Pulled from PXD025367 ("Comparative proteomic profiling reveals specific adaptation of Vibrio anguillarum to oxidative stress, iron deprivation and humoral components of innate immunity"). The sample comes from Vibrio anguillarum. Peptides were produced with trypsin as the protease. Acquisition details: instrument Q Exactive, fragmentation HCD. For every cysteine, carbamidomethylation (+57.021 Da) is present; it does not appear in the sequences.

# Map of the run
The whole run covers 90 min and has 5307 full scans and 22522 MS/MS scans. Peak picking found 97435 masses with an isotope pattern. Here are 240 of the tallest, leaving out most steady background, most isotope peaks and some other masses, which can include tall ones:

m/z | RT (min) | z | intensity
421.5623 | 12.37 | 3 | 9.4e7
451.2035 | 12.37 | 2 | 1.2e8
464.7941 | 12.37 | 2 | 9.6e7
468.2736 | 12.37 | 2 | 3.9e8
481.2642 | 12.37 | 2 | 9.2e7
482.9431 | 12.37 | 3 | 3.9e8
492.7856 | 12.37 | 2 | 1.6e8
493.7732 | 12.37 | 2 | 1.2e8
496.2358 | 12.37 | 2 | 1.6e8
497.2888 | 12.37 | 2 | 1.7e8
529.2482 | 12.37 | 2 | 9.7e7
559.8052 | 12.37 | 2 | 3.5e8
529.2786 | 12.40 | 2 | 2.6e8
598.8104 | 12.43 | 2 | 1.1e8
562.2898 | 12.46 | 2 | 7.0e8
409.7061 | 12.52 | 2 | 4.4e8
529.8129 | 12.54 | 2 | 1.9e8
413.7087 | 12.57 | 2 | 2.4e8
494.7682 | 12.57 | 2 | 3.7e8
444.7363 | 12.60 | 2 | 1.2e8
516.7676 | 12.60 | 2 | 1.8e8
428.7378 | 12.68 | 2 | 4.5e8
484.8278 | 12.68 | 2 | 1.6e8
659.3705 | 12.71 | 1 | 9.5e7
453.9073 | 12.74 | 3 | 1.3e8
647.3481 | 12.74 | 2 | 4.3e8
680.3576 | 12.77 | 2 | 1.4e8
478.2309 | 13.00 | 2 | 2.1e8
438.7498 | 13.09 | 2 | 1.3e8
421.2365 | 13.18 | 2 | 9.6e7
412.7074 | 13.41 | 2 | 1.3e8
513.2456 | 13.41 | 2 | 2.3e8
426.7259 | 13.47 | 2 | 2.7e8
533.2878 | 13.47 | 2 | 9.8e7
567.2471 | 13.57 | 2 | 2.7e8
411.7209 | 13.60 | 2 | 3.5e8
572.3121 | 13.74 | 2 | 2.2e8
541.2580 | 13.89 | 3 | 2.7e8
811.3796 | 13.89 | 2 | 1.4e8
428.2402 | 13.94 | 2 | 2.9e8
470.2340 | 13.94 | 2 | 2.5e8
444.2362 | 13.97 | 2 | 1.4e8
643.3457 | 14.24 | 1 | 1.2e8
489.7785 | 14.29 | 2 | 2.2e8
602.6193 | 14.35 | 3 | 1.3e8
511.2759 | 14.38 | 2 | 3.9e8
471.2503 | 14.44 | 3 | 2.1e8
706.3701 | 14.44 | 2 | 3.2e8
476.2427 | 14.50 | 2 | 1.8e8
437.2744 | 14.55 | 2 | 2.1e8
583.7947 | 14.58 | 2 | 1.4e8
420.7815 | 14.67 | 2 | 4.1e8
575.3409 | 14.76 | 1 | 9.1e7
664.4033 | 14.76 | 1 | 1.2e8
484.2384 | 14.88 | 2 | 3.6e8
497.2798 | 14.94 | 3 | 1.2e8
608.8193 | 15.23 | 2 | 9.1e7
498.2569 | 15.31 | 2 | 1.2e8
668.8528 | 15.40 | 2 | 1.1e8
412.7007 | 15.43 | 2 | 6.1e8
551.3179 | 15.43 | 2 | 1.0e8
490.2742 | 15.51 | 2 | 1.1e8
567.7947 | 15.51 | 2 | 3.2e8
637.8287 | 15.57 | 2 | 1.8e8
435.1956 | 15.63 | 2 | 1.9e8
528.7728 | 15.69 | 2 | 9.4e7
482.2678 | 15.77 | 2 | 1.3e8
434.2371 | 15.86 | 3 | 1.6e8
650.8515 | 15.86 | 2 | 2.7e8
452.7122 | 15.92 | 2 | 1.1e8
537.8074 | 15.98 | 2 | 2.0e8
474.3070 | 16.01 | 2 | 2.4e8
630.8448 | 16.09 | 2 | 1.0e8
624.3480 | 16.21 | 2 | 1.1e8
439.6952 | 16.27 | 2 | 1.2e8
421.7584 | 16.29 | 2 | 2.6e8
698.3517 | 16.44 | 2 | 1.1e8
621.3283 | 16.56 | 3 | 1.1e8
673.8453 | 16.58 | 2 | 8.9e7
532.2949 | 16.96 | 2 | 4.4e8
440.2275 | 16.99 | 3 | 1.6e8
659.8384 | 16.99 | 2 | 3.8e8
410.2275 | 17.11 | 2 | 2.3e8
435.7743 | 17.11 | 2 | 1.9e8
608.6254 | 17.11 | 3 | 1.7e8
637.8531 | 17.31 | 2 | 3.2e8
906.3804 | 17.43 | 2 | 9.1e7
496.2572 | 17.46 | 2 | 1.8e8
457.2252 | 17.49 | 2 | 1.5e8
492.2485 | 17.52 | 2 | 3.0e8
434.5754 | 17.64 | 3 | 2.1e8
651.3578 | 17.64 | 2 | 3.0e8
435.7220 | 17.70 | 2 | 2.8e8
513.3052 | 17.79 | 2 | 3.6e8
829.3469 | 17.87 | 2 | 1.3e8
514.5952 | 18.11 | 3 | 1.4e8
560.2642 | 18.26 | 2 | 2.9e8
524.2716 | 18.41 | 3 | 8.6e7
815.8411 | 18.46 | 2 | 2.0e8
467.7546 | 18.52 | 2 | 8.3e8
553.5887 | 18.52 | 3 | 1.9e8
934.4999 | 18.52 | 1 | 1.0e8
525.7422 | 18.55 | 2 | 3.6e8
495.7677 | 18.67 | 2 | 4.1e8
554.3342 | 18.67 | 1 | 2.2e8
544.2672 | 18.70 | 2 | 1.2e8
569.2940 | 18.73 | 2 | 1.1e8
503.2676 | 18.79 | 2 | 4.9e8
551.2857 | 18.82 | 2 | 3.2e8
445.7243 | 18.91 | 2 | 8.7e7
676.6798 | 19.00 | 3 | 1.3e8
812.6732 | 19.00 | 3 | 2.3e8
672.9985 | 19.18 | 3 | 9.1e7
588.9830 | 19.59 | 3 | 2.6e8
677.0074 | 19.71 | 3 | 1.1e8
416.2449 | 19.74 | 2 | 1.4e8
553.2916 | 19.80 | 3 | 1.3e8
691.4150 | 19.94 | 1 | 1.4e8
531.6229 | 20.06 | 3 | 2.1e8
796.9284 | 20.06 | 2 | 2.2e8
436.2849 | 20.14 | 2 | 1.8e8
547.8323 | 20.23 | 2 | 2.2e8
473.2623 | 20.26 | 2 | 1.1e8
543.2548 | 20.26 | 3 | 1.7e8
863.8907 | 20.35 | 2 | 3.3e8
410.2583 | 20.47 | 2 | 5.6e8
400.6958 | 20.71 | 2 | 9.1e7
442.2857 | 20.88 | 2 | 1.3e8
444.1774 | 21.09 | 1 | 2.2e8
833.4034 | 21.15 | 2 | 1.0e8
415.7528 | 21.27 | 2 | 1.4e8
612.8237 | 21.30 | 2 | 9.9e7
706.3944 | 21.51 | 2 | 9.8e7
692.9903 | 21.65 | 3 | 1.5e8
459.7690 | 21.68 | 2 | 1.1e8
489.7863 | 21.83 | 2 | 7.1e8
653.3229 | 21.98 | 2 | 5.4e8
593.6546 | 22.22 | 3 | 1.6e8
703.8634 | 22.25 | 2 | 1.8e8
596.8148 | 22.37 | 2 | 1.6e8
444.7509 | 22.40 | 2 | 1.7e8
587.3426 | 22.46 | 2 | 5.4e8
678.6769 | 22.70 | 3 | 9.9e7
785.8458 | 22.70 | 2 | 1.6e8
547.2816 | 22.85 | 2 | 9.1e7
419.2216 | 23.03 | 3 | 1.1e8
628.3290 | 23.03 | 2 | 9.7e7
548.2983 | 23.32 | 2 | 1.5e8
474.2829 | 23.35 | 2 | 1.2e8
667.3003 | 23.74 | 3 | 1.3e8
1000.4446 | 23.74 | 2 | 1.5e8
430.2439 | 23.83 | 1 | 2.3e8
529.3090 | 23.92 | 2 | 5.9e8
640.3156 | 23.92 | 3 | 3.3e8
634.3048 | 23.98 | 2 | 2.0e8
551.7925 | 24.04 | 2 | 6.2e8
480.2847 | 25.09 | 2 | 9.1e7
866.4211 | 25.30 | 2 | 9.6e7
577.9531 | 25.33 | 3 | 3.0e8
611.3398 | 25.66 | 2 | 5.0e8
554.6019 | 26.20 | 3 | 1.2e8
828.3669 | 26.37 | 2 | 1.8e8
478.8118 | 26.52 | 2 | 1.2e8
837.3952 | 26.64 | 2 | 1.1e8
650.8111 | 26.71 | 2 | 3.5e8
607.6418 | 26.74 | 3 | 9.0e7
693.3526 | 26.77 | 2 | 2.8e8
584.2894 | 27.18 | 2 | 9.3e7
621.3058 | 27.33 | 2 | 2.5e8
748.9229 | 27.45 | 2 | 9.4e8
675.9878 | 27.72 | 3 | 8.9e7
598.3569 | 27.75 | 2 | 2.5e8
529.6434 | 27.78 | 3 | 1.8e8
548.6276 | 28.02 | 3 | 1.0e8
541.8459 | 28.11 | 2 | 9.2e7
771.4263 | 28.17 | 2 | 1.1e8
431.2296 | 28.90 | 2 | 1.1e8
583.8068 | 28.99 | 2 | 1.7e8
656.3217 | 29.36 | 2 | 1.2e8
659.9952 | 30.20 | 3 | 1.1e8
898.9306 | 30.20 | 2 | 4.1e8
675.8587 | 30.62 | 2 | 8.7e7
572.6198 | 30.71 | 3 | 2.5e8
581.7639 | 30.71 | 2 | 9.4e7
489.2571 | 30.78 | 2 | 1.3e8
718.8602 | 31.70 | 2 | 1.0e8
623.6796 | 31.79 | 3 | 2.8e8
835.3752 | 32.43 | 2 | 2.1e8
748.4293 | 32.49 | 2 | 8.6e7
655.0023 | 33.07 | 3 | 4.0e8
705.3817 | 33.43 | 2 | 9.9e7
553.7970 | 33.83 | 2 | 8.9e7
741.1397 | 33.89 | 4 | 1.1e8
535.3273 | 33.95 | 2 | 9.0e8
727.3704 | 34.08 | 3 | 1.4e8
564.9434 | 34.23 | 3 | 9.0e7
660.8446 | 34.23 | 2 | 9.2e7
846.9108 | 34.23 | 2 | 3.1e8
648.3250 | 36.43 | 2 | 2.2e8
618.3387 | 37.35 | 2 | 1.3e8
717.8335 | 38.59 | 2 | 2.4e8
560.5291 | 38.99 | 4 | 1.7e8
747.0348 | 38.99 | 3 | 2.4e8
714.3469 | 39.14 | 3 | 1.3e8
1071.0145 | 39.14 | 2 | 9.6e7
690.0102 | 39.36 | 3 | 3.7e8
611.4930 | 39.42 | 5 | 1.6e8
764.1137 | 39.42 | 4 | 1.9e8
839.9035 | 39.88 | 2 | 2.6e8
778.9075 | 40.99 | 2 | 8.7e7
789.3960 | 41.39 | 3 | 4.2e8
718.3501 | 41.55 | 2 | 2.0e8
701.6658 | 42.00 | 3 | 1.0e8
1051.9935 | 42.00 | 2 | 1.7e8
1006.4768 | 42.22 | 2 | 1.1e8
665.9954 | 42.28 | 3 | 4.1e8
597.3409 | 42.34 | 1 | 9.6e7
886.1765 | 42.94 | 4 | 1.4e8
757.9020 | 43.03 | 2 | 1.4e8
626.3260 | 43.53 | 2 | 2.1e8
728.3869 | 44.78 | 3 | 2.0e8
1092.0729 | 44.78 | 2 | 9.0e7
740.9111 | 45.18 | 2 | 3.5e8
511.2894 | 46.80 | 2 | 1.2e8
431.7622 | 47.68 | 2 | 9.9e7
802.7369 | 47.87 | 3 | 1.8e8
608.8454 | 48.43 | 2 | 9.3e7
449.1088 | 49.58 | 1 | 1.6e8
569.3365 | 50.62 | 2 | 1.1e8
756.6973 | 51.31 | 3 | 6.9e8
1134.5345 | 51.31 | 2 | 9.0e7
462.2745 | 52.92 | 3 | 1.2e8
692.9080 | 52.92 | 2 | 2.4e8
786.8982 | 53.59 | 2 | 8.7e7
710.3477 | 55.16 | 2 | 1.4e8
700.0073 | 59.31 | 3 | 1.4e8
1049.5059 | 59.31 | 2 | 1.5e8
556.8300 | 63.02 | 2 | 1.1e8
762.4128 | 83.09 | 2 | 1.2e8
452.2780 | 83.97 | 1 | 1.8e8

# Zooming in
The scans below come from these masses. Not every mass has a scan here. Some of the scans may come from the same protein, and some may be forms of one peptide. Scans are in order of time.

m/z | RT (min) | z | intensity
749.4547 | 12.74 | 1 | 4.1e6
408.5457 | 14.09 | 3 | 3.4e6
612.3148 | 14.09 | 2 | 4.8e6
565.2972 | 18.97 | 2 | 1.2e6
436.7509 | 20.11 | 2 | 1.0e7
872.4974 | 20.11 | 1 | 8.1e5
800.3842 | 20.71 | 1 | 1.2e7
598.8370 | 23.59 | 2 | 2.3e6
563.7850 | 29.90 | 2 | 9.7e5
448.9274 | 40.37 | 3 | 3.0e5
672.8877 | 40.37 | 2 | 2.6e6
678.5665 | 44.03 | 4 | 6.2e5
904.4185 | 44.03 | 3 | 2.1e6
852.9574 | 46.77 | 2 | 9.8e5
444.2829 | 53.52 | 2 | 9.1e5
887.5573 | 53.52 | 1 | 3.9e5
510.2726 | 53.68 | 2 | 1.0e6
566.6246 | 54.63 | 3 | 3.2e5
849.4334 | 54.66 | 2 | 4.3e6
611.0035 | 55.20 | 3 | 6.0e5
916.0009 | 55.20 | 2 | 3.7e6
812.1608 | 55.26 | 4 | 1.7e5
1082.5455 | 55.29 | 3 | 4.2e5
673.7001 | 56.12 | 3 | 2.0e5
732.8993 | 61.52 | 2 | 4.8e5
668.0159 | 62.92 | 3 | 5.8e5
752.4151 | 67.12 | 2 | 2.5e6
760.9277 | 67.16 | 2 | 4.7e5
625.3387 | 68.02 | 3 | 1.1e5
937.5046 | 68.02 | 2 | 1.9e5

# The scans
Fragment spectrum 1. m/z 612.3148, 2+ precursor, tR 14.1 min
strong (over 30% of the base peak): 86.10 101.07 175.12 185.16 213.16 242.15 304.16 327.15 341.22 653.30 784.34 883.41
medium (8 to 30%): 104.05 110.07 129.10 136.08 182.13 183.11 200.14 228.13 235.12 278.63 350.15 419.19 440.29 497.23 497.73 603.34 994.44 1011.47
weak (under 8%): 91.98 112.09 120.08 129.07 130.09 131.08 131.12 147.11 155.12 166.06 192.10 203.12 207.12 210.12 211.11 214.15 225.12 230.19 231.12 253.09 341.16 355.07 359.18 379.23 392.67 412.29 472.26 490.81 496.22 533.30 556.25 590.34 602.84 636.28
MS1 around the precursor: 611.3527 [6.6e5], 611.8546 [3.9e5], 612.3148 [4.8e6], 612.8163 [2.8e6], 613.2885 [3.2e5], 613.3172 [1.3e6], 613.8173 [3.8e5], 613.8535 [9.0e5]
Candidates, best first:
1. VLQVMPHDER	99%
From: Magnesium transporter MgtE (mgtE, A0AAW4B1J5)
Annotated peaks:
m/z 304.16: y2
m/z 101.07: imm(Q)
m/z 185.16: a2
m/z 653.30: y5
m/z 341.22: b3
m/z 86.10: imm(L/I)
m/z 213.16: b2
m/z 242.15: internal LQ
m/z 784.34: y6
m/z 175.12: y1
m/z 883.41: y7
m/z 327.15: y5^2+
m/z 200.14: internal QV-CO
m/z 497.73: y8-NH3^2+
m/z 228.13: internal QV
m/z 497.23: y8-H2O^2+
m/z 104.05: imm(M)
m/z 235.12: internal PH
m/z 1011.47: y8
m/z 110.07: imm(H)
m/z 419.19: y3
m/z 994.44: y8-NH3
m/z 440.29: b4
m/z 350.15: internal PHD
m/z 556.25: y4
m/z 231.12: internal VM
m/z 359.18: internal QVM
m/z 636.28: y5-NH3
m/z 392.67: y6^2+
m/z 253.09: internal HD
m/z 207.12: internal PH-CO
m/z 203.12: internal VM-CO
m/z 112.09: imm(R-NH3)
m/z 412.29: a4
m/z 214.15: internal LQ-CO
m/z 472.26: internal LQVM

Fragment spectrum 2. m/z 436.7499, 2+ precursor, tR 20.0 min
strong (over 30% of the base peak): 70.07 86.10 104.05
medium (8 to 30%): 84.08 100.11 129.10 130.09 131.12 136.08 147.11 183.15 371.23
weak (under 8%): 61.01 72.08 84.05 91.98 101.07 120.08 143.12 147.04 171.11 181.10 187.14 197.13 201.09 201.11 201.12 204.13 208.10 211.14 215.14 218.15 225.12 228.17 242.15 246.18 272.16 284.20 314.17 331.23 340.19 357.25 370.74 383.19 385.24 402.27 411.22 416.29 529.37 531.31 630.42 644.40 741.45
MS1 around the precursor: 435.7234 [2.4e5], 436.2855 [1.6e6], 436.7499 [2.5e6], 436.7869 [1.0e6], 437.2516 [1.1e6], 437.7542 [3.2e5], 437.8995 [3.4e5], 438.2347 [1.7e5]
Candidates, best first:
1. MPLEALAK	99%
From: Magnesium transporter MgtE (mgtE, A0AAW4B1J5)
Annotated peaks:
m/z 86.10: imm(L/I)
m/z 104.05: imm(M)
m/z 70.07: imm(P)
m/z 147.11: y1
m/z 371.23: y7^2+
m/z 129.10: y1-H2O
m/z 84.08: imm(K-NH3)
m/z 130.09: y1-NH3
m/z 183.15: internal PL-CO
m/z 211.14: internal PL
m/z 218.15: y2
m/z 201.12: y2-NH3
m/z 340.19: internal PLE
m/z 411.22: internal PLEA
m/z 201.11: a2
m/z 531.31: y5
m/z 402.27: y4
m/z 644.40: y6
m/z 385.24: y4-NH3
m/z 84.05: imm(E-H2O)
m/z 741.45: y7
m/z 331.23: y3
m/z 314.17: internal LEA
m/z 201.09: internal EA

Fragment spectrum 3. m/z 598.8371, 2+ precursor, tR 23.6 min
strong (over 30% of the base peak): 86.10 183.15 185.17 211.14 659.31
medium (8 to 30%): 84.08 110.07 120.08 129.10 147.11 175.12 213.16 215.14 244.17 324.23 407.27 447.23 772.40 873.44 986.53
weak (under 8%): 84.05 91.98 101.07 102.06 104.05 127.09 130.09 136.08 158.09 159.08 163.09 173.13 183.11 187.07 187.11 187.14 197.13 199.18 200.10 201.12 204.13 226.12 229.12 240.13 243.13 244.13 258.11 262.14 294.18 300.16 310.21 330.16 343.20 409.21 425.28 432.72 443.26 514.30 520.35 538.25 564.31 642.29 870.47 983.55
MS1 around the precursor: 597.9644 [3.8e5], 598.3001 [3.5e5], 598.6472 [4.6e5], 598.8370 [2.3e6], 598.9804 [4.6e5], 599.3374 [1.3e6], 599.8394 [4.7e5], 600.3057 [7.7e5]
Candidates, best first:
1. PIITLPDGSQR	99%
From: Threonine--tRNA ligase (thrS, A0AAW4AY27)
Annotated peaks:
m/z 183.15: a2
m/z 86.10: imm(L/I)
m/z 211.14: b2
m/z 659.31: y6
m/z 447.23: y4
m/z 873.44: y8
m/z 407.27: b4-H2O
m/z 324.23: b3
m/z 986.53: y9
m/z 175.12: y1
m/z 215.14: internal IT
m/z 772.40: y7
m/z 425.28: b4
m/z 84.05: imm(Q-NH3)
m/z 197.13: internal IT-H2O
m/z 101.07: imm(Q)
m/z 330.16: y6^2+
m/z 187.14: internal IT-CO
m/z 642.29: y6-NH3
m/z 158.09: y1-NH3
m/z 520.35: b5-H2O

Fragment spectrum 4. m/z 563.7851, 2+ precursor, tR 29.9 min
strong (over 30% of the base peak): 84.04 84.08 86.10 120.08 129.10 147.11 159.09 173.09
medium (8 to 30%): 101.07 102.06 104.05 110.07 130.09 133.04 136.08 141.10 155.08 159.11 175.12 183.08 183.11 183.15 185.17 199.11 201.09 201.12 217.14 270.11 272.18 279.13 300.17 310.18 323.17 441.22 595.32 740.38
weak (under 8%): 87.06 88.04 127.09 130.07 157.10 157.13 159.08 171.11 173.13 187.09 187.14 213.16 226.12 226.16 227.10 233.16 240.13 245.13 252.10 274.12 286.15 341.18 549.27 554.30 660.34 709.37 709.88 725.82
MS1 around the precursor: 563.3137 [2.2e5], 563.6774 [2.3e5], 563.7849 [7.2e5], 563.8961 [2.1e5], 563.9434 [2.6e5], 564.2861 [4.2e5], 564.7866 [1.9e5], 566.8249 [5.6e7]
Candidates, best first:
1. EASVWLMYK	99%
From: Magnesium transporter MgtE (mgtE, A0AAW4B1J5)
Annotated peaks:
m/z 86.10: imm(L/I)
m/z 129.10: y1-H2O
m/z 147.11: y1
m/z 84.08: imm(K-NH3)
m/z 84.04: imm(E-H2O)
m/z 173.09: a2
m/z 159.09: imm(W)
m/z 310.18: y2
m/z 102.06: a1
m/z 130.09: y1-NH3
m/z 104.05: imm(M)
m/z 136.08: imm(Y)
m/z 183.08: b2-H2O
m/z 441.22: y3
m/z 740.38: y5
m/z 201.09: b2
m/z 270.11: b3-H2O
m/z 554.30: y4

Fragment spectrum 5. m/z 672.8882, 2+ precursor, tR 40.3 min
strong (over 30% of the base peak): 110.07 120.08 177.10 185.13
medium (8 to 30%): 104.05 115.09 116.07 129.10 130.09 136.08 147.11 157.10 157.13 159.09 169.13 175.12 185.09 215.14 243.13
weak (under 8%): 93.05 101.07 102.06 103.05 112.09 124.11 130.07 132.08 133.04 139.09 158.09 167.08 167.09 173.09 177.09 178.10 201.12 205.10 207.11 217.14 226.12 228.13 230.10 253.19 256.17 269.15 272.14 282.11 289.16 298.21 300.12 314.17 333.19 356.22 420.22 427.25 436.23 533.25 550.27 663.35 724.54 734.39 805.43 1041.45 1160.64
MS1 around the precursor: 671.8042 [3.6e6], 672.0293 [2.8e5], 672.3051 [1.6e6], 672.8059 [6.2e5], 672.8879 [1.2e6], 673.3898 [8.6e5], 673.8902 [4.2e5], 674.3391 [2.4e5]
Candidates, best first:
1. IALELAAINFNR	99%
From: Magnesium transporter MgtE (mgtE, A0AAW4B1J5)
Annotated peaks:
m/z 120.08: imm(F)
m/z 185.13: b2
m/z 157.13: a2
m/z 175.12: y1
m/z 102.06: imm(E)
m/z 314.17: internal ALE
m/z 805.43: y7
m/z 298.21: b3
m/z 550.27: y4
m/z 256.17: internal LAA
m/z 734.39: y6
m/z 158.09: y1-NH3
m/z 112.09: imm(R-NH3)
m/z 533.25: y4-NH3
m/z 427.25: b4
m/z 356.22: internal LEL
m/z 436.23: y3
m/z 272.14: y2-NH3
m/z 663.35: y5
m/z 1160.64: y10
m/z 289.16: y2

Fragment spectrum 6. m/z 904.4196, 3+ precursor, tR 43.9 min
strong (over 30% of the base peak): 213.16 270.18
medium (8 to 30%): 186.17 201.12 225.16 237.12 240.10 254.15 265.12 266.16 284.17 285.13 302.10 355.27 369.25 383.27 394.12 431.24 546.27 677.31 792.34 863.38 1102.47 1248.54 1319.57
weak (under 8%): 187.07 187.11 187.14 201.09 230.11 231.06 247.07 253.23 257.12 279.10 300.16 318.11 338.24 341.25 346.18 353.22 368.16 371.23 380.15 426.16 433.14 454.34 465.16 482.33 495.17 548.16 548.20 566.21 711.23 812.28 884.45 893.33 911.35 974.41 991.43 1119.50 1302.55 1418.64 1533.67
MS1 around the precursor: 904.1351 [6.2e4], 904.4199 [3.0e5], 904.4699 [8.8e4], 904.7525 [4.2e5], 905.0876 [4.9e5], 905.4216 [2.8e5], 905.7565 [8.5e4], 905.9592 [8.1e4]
Candidates, best first:
1. LVGIVTYDDAMDVAEQQADMDFHK	99%
From: Magnesium transporter MgtE (mgtE, A0AAW4B1J5)
Annotated peaks:
m/z 270.18: b3
m/z 213.16: b2
m/z 355.27: a4
m/z 284.17: y2
m/z 431.24: y3
m/z 285.13: internal FH
m/z 1319.57: y11
m/z 383.27: b4
m/z 237.12: internal TY-CO
m/z 677.31: y5
m/z 302.10: internal DDA
m/z 266.16: y2-H2O
m/z 863.38: y7
m/z 201.12: internal VT
m/z 546.27: y4
m/z 369.25: internal VGIV
m/z 792.34: y6
m/z 1248.54: y10
m/z 394.12: internal YDD
m/z 265.12: internal TY
m/z 1102.47: y9-NH3
m/z 433.14: internal DDAM
m/z 318.11: internal DAM
m/z 201.09: internal AE
m/z 247.07: internal MD
m/z 974.41: y8-NH3
m/z 1533.67: y13
m/z 1418.64: y12
m/z 380.15: internal TYD
m/z 991.43: y8
m/z 1119.50: y9
m/z 495.17: internal TYDD
m/z 371.23: internal GIVT
m/z 279.10: internal YD
m/z 187.07: internal DA
m/z 465.16: internal YDDA
m/z 231.06: internal DD
m/z 1302.55: y11-NH3
m/z 454.34: a5
m/z 257.12: internal QQ
m/z 300.16: internal VAE
m/z 482.33: b5

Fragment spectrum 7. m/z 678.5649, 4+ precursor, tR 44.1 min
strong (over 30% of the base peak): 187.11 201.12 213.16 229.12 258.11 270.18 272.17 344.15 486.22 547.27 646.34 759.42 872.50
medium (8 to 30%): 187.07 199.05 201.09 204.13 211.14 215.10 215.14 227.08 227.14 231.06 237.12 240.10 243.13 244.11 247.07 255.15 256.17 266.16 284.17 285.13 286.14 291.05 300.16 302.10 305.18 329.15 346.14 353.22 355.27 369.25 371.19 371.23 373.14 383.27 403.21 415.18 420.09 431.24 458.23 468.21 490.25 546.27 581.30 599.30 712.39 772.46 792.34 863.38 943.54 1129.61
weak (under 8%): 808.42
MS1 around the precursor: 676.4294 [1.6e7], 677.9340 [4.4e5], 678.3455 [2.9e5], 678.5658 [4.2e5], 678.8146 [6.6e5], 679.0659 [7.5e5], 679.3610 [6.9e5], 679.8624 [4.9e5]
The same neutral mass as scan 6, in a different charge state and at about the same time. The peaks in common include scan 6's b2, b3, b4, y2, y3, y4, y6 and y7.
Candidates, best first:
1. LVGIVTYDDAMDVAEQQADMDFHK	90%
From: Magnesium transporter MgtE (mgtE, A0AAW4B1J5)
Annotated peaks:
m/z 270.18: b3
m/z 213.16: b2
m/z 383.27: b4
m/z 355.27: a4
m/z 431.24: y3
m/z 792.34: y6
m/z 284.17: y2
m/z 863.38: y7
m/z 546.27: y4
m/z 266.16: y2-H2O

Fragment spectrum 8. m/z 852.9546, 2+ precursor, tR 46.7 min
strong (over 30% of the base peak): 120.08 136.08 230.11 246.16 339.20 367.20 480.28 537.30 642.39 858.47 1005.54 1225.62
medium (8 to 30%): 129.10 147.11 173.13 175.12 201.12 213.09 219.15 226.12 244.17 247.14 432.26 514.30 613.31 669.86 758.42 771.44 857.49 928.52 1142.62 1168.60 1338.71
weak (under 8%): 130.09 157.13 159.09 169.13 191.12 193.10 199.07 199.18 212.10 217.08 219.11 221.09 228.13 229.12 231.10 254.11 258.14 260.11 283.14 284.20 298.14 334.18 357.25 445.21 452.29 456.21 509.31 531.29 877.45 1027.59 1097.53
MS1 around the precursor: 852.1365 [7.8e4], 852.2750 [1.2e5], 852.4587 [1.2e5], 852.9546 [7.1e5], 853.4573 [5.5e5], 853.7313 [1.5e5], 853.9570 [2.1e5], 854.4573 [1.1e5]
Candidates, best first:
1. (-17.03)-QAALLGYFSEPIREK	99%
From: Magnesium transporter MgtE (mgtE, A0AAW4B1J5)
Annotated peaks:
m/z 367.20: b4
m/z 339.20: a4
m/z 1225.62: y10
m/z 642.39: y5
m/z 1005.54: y8
m/z 120.08: imm(F)
m/z 537.30: b6
m/z 858.47: y7
m/z 480.28: b5
m/z 136.08: imm(Y)
m/z 129.10: y1-H2O
m/z 1338.71: y11
m/z 1168.60: y9
m/z 613.31: y10^2+
m/z 147.11: y1
m/z 226.12: a3
m/z 432.26: y3
m/z 669.86: y11^2+
m/z 771.44: y6
m/z 254.11: b3
m/z 217.08: internal SE
m/z 452.29: a5
m/z 130.09: y1-NH3
m/z 509.31: a6
m/z 199.07: internal SE-H2O
m/z 193.10: internal GY-CO
m/z 221.09: internal GY
m/z 284.20: internal LLG
m/z 334.18: internal LGY
m/z 258.14: y2-H2O

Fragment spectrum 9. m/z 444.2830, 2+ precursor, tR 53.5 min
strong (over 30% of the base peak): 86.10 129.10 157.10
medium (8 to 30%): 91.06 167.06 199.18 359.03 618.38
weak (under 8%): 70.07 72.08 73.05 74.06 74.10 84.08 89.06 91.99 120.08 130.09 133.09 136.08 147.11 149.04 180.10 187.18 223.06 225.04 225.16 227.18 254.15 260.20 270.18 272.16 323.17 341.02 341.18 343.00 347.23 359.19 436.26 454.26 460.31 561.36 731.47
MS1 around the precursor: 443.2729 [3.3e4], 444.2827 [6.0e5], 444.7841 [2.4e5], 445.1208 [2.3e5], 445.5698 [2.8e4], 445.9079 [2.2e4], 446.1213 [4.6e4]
Candidates, best first:
1. (+43.01)-LLGTLSLK	90%
From: Magnesium transporter MgtE (mgtE, A0AAW4B1J5)
Annotated peaks:
m/z 86.10: imm(L/I)
m/z 129.10: a1
m/z 157.10: b1
m/z 618.38: y6
m/z 347.23: y3
m/z 147.11: y1
m/z 130.09: y1-NH3
m/z 731.47: y7
m/z 260.20: y2
m/z 254.15: internal LGT-H2O
m/z 84.08: imm(K-NH3)
m/z 270.18: b2
m/z 561.36: y5
m/z 359.19: internal GTLS
m/z 272.16: internal LGT
m/z 460.31: y4
m/z 74.06: imm(T)

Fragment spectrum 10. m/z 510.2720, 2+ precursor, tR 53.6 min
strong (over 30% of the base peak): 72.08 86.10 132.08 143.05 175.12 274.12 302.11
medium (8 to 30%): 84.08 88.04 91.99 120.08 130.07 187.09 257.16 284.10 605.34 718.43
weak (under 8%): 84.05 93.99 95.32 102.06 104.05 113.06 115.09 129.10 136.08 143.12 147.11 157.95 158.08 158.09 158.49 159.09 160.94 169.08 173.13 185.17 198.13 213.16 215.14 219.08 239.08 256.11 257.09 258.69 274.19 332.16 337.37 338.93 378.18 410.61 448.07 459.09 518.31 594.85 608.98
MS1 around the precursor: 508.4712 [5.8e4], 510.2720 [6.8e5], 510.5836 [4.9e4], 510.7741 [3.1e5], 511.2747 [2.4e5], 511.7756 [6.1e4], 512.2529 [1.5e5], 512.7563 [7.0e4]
Candidates, best first:
1. DWLSMLVR	80%
From: Magnesium transporter MgtE (mgtE, A0AAW4B1J5), if the peptide is right
Annotated peaks:
m/z 86.10: imm(L/I)
m/z 274.12: a2
m/z 72.08: imm(V)
m/z 302.11: b2
m/z 175.12: y1
m/z 605.34: y5
m/z 284.10: b2-H2O
m/z 718.43: y6
m/z 88.04: a1
m/z 257.16: y2-NH3
m/z 104.05: imm(M)
m/z 159.09: imm(W)
m/z 518.31: y4
m/z 219.08: internal SM
m/z 185.17: internal LV-CO
m/z 274.19: y2
m/z 213.16: internal LV
m/z 332.16: internal LSM
m/z 158.09: y1-NH3

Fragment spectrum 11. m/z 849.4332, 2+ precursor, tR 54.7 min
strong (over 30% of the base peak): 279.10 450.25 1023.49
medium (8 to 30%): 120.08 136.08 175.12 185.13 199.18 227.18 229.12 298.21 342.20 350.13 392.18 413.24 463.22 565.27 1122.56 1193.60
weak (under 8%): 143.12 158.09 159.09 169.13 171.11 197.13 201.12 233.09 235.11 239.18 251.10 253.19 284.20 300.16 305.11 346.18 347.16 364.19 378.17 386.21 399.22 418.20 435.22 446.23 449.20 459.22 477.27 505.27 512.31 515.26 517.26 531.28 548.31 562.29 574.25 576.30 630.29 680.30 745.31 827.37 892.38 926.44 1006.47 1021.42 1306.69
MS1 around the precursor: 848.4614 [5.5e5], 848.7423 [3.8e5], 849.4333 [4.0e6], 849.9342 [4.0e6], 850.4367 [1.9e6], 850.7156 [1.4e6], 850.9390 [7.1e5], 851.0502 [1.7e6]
Candidates, best first:
1. YDLLAVPVFDDQFR	99%
From: Magnesium transporter MgtE (mgtE, A0AAW4B1J5)
Annotated peaks:
m/z 1023.49: y8
m/z 279.10: b2
m/z 450.25: y3
m/z 392.18: b3
m/z 413.24: internal DLLA
m/z 565.27: y4
m/z 342.20: internal DLL
m/z 136.08: imm(Y)
m/z 227.18: internal LL
m/z 120.08: imm(F)
m/z 1122.56: y9
m/z 1193.60: y10
m/z 298.21: internal LLA
m/z 175.12: y1
m/z 199.18: internal LL-CO
m/z 229.12: internal DL
m/z 185.13: internal LA
m/z 576.30: b5
m/z 169.13: internal VP-CO
m/z 197.13: internal VP
m/z 251.10: a2
m/z 171.11: internal AV
m/z 143.12: internal AV-CO
m/z 1006.47: y8-NH3
m/z 827.37: y6
m/z 548.31: a5
m/z 284.20: internal LAV
m/z 201.12: internal DL-CO
m/z 505.27: b4
m/z 459.22: internal PVFD
m/z 477.27: a4
m/z 574.25: internal PVFDD
m/z 364.19: a3
m/z 158.09: y1-NH3
m/z 926.44: y7
m/z 1306.69: y11
m/z 680.30: y5

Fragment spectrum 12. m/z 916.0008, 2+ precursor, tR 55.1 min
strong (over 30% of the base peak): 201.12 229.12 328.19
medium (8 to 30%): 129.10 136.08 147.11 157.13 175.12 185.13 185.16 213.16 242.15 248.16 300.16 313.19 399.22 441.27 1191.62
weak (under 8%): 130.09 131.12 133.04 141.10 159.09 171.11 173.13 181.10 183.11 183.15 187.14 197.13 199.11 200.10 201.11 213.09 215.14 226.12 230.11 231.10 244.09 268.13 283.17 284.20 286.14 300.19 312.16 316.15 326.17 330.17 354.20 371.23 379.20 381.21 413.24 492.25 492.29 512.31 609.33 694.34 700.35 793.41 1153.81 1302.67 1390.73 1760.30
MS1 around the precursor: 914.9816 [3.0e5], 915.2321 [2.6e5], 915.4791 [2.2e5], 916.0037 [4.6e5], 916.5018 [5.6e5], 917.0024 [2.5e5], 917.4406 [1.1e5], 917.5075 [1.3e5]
Candidates, best first:
1. DLVLAQPTSLVSDIMTK	99%
From: Magnesium transporter MgtE (mgtE, A0AAW4B1J5)
Annotated peaks:
m/z 229.12: b2
m/z 328.19: b3
m/z 201.12: a2
m/z 129.10: y1-H2O
m/z 213.16: internal LV
m/z 185.16: internal LV-CO
m/z 185.13: internal LA
m/z 313.19: internal LAQ
m/z 147.11: y1
m/z 248.16: y2
m/z 157.13: internal LA-CO
m/z 399.22: internal PTSL
m/z 1191.62: y11
m/z 441.27: b4
m/z 130.09: y1-NH3
m/z 200.10: internal AQ
m/z 694.34: y6
m/z 379.20: y3
m/z 512.31: b5
m/z 492.29: y4
m/z 199.11: internal PT
m/z 286.14: internal PTS
m/z 793.41: y7
m/z 268.13: internal PTS-H2O
m/z 316.15: internal SDI
m/z 226.12: internal QP
m/z 181.10: internal PT-H2O
m/z 1302.67: y12-NH3
m/z 284.20: internal VLA
m/z 171.11: internal PT-CO
m/z 1390.73: y13
m/z 300.19: a3

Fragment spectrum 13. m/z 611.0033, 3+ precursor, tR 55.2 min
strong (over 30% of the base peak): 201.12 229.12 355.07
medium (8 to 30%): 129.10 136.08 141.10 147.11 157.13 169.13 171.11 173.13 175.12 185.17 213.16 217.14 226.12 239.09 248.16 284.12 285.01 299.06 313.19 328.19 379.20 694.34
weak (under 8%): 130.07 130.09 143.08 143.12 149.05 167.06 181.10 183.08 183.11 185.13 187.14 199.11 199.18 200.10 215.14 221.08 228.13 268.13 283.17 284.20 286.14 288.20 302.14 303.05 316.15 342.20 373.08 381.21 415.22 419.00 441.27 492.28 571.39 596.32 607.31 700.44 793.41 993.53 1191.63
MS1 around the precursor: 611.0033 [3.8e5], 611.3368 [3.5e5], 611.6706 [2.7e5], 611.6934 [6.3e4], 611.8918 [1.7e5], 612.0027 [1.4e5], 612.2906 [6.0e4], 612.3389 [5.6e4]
The same neutral mass as scan 12, in a different charge state and at about the same time. Shared peaks include that scan's b4, y1, y2, y3, y4, y6, y7 and y11.
Candidates, best first:
1. DLVLAQPTSLVSDIMTK	99%
From: Magnesium transporter MgtE (mgtE, A0AAW4B1J5)
Annotated peaks:
m/z 201.12: a2
m/z 229.12: b2
m/z 328.19: b3
m/z 129.10: y1-H2O
m/z 185.17: internal LV-CO
m/z 248.16: y2
m/z 694.34: y6
m/z 147.11: y1
m/z 213.16: internal LV
m/z 313.19: internal LAQ
m/z 379.20: y3
m/z 171.11: internal PT-CO
m/z 284.12: internal VSD-H2O
m/z 157.13: internal LA-CO
m/z 226.12: internal QP
m/z 130.09: y1-NH3
m/z 302.14: internal VSD
m/z 268.13: internal PTS-H2O
m/z 993.53: y9
m/z 793.41: y7
m/z 185.13: internal LA
m/z 200.10: internal AQ
m/z 316.15: internal SDI
m/z 199.11: internal PT
m/z 1191.63: y11
m/z 415.22: internal LVSD
m/z 492.28: y4
m/z 441.27: b4
m/z 607.31: y5
m/z 284.20: internal VLA
m/z 596.32: y11^2+
m/z 286.14: internal PTS
m/z 181.10: y3-H2O^2+

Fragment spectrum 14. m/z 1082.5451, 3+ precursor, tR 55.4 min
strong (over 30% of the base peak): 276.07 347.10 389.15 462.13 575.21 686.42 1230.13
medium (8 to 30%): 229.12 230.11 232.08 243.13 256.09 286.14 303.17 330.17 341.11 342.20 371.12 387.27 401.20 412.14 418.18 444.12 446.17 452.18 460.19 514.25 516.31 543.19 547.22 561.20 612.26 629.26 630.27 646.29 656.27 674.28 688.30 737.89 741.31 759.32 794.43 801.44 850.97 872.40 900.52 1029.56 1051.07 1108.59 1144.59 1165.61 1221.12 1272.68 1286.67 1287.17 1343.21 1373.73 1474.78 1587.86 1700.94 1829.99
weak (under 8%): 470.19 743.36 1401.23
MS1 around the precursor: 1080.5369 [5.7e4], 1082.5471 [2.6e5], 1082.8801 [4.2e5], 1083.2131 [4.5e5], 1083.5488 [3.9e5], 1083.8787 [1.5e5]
Candidates, best first:
1. VDACDLIENDASLEIITTKDEVDGLEIVR	99%
From: Threonine--tRNA ligase (thrS, A0AAW4AY27)
Annotated peaks:
m/z 686.42: y6
m/z 347.10: internal DAC
m/z 276.07: internal CD
m/z 389.15: internal CDL
m/z 462.13: internal DACD
m/z 1230.13: y22^2+
m/z 1144.59: y10
m/z 286.14: b3
m/z 1474.78: y13
m/z 1587.86: y14
m/z 1287.17: y23^2+ iso1
m/z 674.28: b6
m/z 561.20: b5
m/z 1029.56: y9
m/z 460.19: internal ACDL
m/z 1373.73: y12
m/z 1165.61: y21^2+
m/z 387.27: y3
m/z 243.13: internal IE
m/z 801.44: y7
m/z 1272.68: y11
m/z 1286.67: y23^2+
m/z 229.12: internal DL
m/z 232.08: internal AC
m/z 1051.07: y19^2+
m/z 737.89: y13^2+
m/z 1221.12: y22-H2O^2+
m/z 543.19: b5-H2O
m/z 646.29: a6
m/z 900.52: y8
m/z 446.17: b4
m/z 656.27: b6-H2O
m/z 330.17: internal SLE
m/z 342.20: internal DLI
m/z 1108.59: y20^2+
m/z 1700.94: y15
m/z 516.31: y4
m/z 1829.99: y16
m/z 850.97: y15^2+
m/z 1343.21: y24^2+
m/z 418.18: a4
m/z 401.20: internal ASLE
m/z 794.43: y14^2+

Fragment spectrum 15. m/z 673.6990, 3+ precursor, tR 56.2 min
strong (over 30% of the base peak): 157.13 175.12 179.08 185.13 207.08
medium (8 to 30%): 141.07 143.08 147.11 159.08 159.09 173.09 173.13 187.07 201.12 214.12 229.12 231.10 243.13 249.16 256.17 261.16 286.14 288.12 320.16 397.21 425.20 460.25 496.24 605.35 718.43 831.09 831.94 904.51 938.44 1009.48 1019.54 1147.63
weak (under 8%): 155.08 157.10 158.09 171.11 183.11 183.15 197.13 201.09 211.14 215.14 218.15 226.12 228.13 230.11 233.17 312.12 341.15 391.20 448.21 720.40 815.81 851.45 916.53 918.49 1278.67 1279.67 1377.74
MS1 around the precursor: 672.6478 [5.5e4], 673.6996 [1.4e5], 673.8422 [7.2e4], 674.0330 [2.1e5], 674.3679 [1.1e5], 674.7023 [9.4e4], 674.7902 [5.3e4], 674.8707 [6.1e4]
Candidates, best first:
1. ALATGEVVMKDWLSMLVR	99%
From: Magnesium transporter MgtE (mgtE, A0AAW4B1J5)
Annotated peaks:
m/z 157.13: a2
m/z 185.13: b2
m/z 175.12: y1
m/z 605.35: y5
m/z 904.51: y7
m/z 1019.54: y8
m/z 286.14: internal GEV
m/z 159.09: imm(W)
m/z 718.43: y6
m/z 288.12: internal TGE
m/z 256.17: b3
m/z 1147.63: y9
m/z 831.94: y14^2+
m/z 1279.67: y10 iso1
m/z 230.11: internal ATG
m/z 158.09: y1-NH3
m/z 1278.67: y10
m/z 1377.74: y11

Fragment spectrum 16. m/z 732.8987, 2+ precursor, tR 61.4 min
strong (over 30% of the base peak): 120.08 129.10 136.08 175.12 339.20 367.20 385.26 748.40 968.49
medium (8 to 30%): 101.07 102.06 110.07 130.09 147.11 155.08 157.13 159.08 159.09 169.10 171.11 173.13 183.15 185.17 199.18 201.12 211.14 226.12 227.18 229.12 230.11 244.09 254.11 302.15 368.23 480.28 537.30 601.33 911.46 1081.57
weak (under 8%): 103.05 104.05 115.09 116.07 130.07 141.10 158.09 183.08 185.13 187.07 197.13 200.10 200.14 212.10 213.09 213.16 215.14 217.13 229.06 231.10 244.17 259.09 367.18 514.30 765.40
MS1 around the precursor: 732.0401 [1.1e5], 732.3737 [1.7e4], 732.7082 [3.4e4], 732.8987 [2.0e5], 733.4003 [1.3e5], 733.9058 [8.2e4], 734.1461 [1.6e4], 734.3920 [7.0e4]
Candidates, best first:
1. QAALLGYFSEPIR	99%
From: Magnesium transporter MgtE (mgtE, A0AAW4B1J5)
Annotated peaks:
m/z 367.20: b4-NH3
m/z 120.08: imm(F)
m/z 968.49: y8
m/z 136.08: imm(Y)
m/z 385.26: y3
m/z 175.12: y1
m/z 748.40: y6
m/z 537.30: b6-NH3
m/z 102.06: imm(E)
m/z 480.28: b5-NH3
m/z 199.18: internal LL-CO
m/z 368.23: y3-NH3
m/z 601.33: y5
m/z 101.07: a1
m/z 1081.57: y9
m/z 183.15: internal PI-CO
m/z 157.13: internal AL-CO
m/z 254.11: b3-NH3
m/z 171.11: internal LG
m/z 911.46: y7
m/z 211.14: internal PI
m/z 227.18: internal LL
m/z 185.13: internal AL
m/z 183.08: b2-NH3
m/z 158.09: y1-NH3
m/z 200.10: b2
m/z 514.30: y4

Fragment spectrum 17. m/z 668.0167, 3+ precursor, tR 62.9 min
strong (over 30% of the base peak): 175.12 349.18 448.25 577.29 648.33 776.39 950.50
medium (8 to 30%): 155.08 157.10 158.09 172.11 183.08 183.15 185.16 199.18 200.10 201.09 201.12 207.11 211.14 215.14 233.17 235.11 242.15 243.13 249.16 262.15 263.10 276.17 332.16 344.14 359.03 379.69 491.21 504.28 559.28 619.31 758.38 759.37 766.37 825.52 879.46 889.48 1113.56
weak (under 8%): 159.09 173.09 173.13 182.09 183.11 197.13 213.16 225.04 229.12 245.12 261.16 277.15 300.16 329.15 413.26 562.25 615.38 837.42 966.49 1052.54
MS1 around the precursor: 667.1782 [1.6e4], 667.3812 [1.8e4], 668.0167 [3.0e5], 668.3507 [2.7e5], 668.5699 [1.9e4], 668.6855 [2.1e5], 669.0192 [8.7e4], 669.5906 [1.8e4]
Candidates, best first:
1. FKLDDFIAYIQAEVSSR	99%
From: Threonine--tRNA ligase (thrS, A0AAW4AY27)
Annotated peaks:
m/z 648.33: y6
m/z 776.39: y7
m/z 448.25: y4
m/z 577.29: y5
m/z 349.18: y3
m/z 950.50: b8
m/z 175.12: y1
m/z 759.37: y7-NH3
m/z 1113.56: b9
m/z 249.16: internal YI-CO
m/z 889.48: y8
m/z 379.69: y7-H2O^2+
m/z 242.15: internal IQ
m/z 758.38: y7-H2O
m/z 158.09: y1-NH3
m/z 766.37: b6
m/z 207.11: internal AY-CO
m/z 235.11: internal AY
m/z 879.46: b7
m/z 201.12: internal LD-CO
m/z 491.21: internal LDDF
m/z 262.15: y2
m/z 276.17: b2
m/z 332.16: y3-NH3
m/z 619.31: b5
m/z 559.28: y5-H2O
m/z 201.09: internal AE
m/z 263.10: internal DF
m/z 504.28: b4
m/z 200.10: internal QA
m/z 233.17: internal FI-CO
m/z 344.14: internal LDD
m/z 172.11: internal QA-CO
m/z 183.08: internal AE-H2O
m/z 300.16: internal AEV
m/z 229.12: internal LD
m/z 245.12: y2-NH3
m/z 173.09: internal AE-CO
m/z 1052.54: y9
m/z 329.15: internal QAE
m/z 277.15: internal YI
m/z 261.16: internal FI

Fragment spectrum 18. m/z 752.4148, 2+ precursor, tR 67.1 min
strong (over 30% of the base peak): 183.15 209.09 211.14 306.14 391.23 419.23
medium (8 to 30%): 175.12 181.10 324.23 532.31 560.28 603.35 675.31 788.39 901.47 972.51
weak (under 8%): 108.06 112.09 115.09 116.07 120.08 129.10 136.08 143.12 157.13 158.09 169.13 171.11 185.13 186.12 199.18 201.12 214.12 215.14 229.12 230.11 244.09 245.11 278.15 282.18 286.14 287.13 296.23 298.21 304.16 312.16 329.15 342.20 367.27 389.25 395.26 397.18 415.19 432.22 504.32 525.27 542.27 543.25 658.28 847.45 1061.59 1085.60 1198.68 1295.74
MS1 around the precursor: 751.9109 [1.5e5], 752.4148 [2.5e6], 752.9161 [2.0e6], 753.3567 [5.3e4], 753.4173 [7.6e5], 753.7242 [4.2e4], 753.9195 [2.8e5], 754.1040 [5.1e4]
Candidates, best first:
1. (-17.03)-QPPLLALLDQQER	99%
From: Magnesium transporter MgtE (mgtE, A0AAW4B1J5)
Annotated peaks:
m/z 183.15: internal PL-CO
m/z 306.14: b3
m/z 419.23: b4
m/z 209.09: b2
m/z 211.14: internal PL
m/z 391.23: a4
m/z 972.51: y8
m/z 532.31: b5
m/z 175.12: y1
m/z 560.28: y4
m/z 901.47: y7
m/z 788.39: y6
m/z 675.31: y5
m/z 181.10: a2
m/z 324.23: internal PLL
m/z 603.35: b6
m/z 395.26: internal PLLA
m/z 278.15: a3
m/z 1085.60: y9
m/z 304.16: y2
m/z 504.32: a5
m/z 432.22: y3
m/z 185.13: internal LA
m/z 229.12: internal LD
m/z 543.25: y4-NH3
m/z 158.09: y1-NH3
m/z 542.27: y4-H2O
m/z 157.13: internal LA-CO
m/z 201.12: internal LD-CO
m/z 415.19: y3-NH3
m/z 244.09: internal DQ
m/z 298.21: internal LLA
m/z 112.09: imm(R-NH3)
m/z 287.13: y2-NH3
m/z 658.28: y5-NH3
m/z 342.20: internal LLD
m/z 1295.74: y11
m/z 1198.68: y10

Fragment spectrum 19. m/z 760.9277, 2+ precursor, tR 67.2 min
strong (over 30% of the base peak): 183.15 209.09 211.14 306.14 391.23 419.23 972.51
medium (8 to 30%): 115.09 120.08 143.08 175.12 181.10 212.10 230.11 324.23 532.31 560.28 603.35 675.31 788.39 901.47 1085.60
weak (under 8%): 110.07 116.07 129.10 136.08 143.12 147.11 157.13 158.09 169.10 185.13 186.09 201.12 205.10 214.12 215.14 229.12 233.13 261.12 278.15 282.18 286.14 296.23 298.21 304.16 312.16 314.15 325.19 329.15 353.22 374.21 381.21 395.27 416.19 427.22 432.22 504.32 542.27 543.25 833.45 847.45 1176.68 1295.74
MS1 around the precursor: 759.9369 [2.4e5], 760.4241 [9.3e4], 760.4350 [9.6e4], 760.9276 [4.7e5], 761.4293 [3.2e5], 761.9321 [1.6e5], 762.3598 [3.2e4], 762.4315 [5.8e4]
Relative to scan 18, this peptide measures about 17.03 Da heavier. Recurring here: that scan's y3, y4, y5, y6, y7, y8, y9 and y11.
Candidates, best first:
1. QPPLLALLDQQER	99%
From: Magnesium transporter MgtE (mgtE, A0AAW4B1J5)
Annotated peaks:
m/z 183.15: internal PL-CO
m/z 419.23: b4-NH3
m/z 306.14: b3-NH3
m/z 972.51: y8
m/z 211.14: internal PL
m/z 209.09: b2-NH3
m/z 532.31: b5-NH3
m/z 175.12: y1
m/z 788.39: y6
m/z 675.31: y5
m/z 901.47: y7
m/z 560.28: y4
m/z 603.35: b6-NH3
m/z 324.23: internal PLL
m/z 1085.60: y9
m/z 395.27: internal PLLA
m/z 304.16: y2
m/z 201.12: internal LD-CO
m/z 432.22: y3
m/z 185.13: internal LA
m/z 229.12: internal LD
m/z 158.09: y1-NH3
m/z 542.27: y4-H2O
m/z 543.25: y4-NH3
m/z 1295.74: y11
m/z 157.13: internal LA-CO
m/z 298.21: internal LLA

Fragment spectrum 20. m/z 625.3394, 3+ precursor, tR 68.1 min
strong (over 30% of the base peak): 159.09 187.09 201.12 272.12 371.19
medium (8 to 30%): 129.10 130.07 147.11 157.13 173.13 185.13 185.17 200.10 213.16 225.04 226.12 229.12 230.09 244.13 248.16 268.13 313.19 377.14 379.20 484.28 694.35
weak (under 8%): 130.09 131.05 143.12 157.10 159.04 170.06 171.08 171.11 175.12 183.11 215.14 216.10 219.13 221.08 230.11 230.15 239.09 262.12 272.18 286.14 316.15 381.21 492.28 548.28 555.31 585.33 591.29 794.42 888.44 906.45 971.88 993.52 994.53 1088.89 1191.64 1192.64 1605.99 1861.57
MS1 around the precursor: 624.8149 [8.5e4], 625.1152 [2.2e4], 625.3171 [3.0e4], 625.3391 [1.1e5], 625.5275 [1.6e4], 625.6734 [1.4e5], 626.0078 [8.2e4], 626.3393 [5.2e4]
Relative to scan 13, the neutral mass is about 43.01 Da heavier. Recurring here: that scan's y1, y2, y3, y4, y6, y9 and y11. Shifted by that mass: that scan's b2 to 272.12, b3 to 371.19, b4 to 484.28.
Candidates, best first:
1. (+43.01)-DLVLAQPTSLVSDIMTK	90%
From: Magnesium transporter MgtE (mgtE, A0AAW4B1J5)
Annotated peaks:
m/z 272.12: b2
m/z 371.19: b3
m/z 129.10: y1-H2O
m/z 248.16: y2
m/z 694.35: y6
m/z 244.13: a2
m/z 147.11: y1
m/z 379.20: y3
m/z 484.28: b4
m/z 268.13: internal PTS-H2O
m/z 313.19: internal LAQ
m/z 130.09: y1-NH3
m/z 159.04: b1
m/z 316.15: internal SDI
m/z 1192.64: y11 iso1
m/z 492.28: y4
m/z 131.05: a1
m/z 286.14: internal PTS
m/z 993.52: y9
m/z 230.15: y2-H2O
m/z 1191.64: y11
m/z 585.33: internal PTSLVS
m/z 555.31: b5

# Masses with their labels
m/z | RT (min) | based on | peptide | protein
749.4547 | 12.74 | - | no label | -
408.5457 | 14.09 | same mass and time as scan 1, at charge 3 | VLQVMPHDER | mgtE
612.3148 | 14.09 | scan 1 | VLQVMPHDER | mgtE
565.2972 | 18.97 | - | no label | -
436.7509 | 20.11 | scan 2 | MPLEALAK | mgtE
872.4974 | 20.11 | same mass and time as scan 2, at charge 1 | MPLEALAK | mgtE
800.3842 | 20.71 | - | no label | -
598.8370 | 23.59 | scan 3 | PIITLPDGSQR | thrS
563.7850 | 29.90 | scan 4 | EASVWLMYK | mgtE
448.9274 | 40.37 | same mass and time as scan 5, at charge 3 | IALELAAINFNR | mgtE
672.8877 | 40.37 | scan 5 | IALELAAINFNR | mgtE
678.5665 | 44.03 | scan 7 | LVGIVTYDDAMDVAEQQADMDFHK | mgtE
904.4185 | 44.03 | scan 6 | LVGIVTYDDAMDVAEQQADMDFHK | mgtE
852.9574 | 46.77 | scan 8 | (-17.03)-QAALLGYFSEPIREK | mgtE
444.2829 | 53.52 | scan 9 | (+43.01)-LLGTLSLK | mgtE
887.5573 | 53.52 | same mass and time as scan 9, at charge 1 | (+43.01)-LLGTLSLK | mgtE
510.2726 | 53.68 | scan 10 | DWLSMLVR (uncertain) | mgtE, if the peptide is right
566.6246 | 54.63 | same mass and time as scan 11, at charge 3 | YDLLAVPVFDDQFR | mgtE
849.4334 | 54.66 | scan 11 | YDLLAVPVFDDQFR | mgtE
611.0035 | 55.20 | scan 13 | DLVLAQPTSLVSDIMTK | mgtE
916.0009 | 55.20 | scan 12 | DLVLAQPTSLVSDIMTK | mgtE
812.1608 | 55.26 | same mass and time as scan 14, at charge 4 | VDACDLIENDASLEIITTKDEVDGLEIVR | thrS
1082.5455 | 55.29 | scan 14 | VDACDLIENDASLEIITTKDEVDGLEIVR | thrS
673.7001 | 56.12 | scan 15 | ALATGEVVMKDWLSMLVR | mgtE
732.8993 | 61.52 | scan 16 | QAALLGYFSEPIR | mgtE
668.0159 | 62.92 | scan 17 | FKLDDFIAYIQAEVSSR | thrS
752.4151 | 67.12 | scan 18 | (-17.03)-QPPLLALLDQQER | mgtE
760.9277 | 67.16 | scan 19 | QPPLLALLDQQER | mgtE
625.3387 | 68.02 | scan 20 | (+43.01)-DLVLAQPTSLVSDIMTK | mgtE
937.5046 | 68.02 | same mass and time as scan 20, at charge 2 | (+43.01)-DLVLAQPTSLVSDIMTK | mgtE

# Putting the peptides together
- Scans 1, 2, 4, 5, 6, 7, 8, 9, 11, 12, 13, 15, 16, 18, 19 and 20: 12 peptides of Magnesium transporter MgtE (mgtE, A0AAW4B1J5). These scans cover residues 8-19, 66-80, 85-102, 114-126, 186-210, 231-268, 280-288 and 346-363 of its 458 residues. Scan 10 may belong here too.
- Scans 3, 14 and 17: 3 peptides of Threonine--tRNA ligase (thrS, A0AAW4AY27). These scans cover residues 2-12, 45-73 and 620-636 of its 642 residues.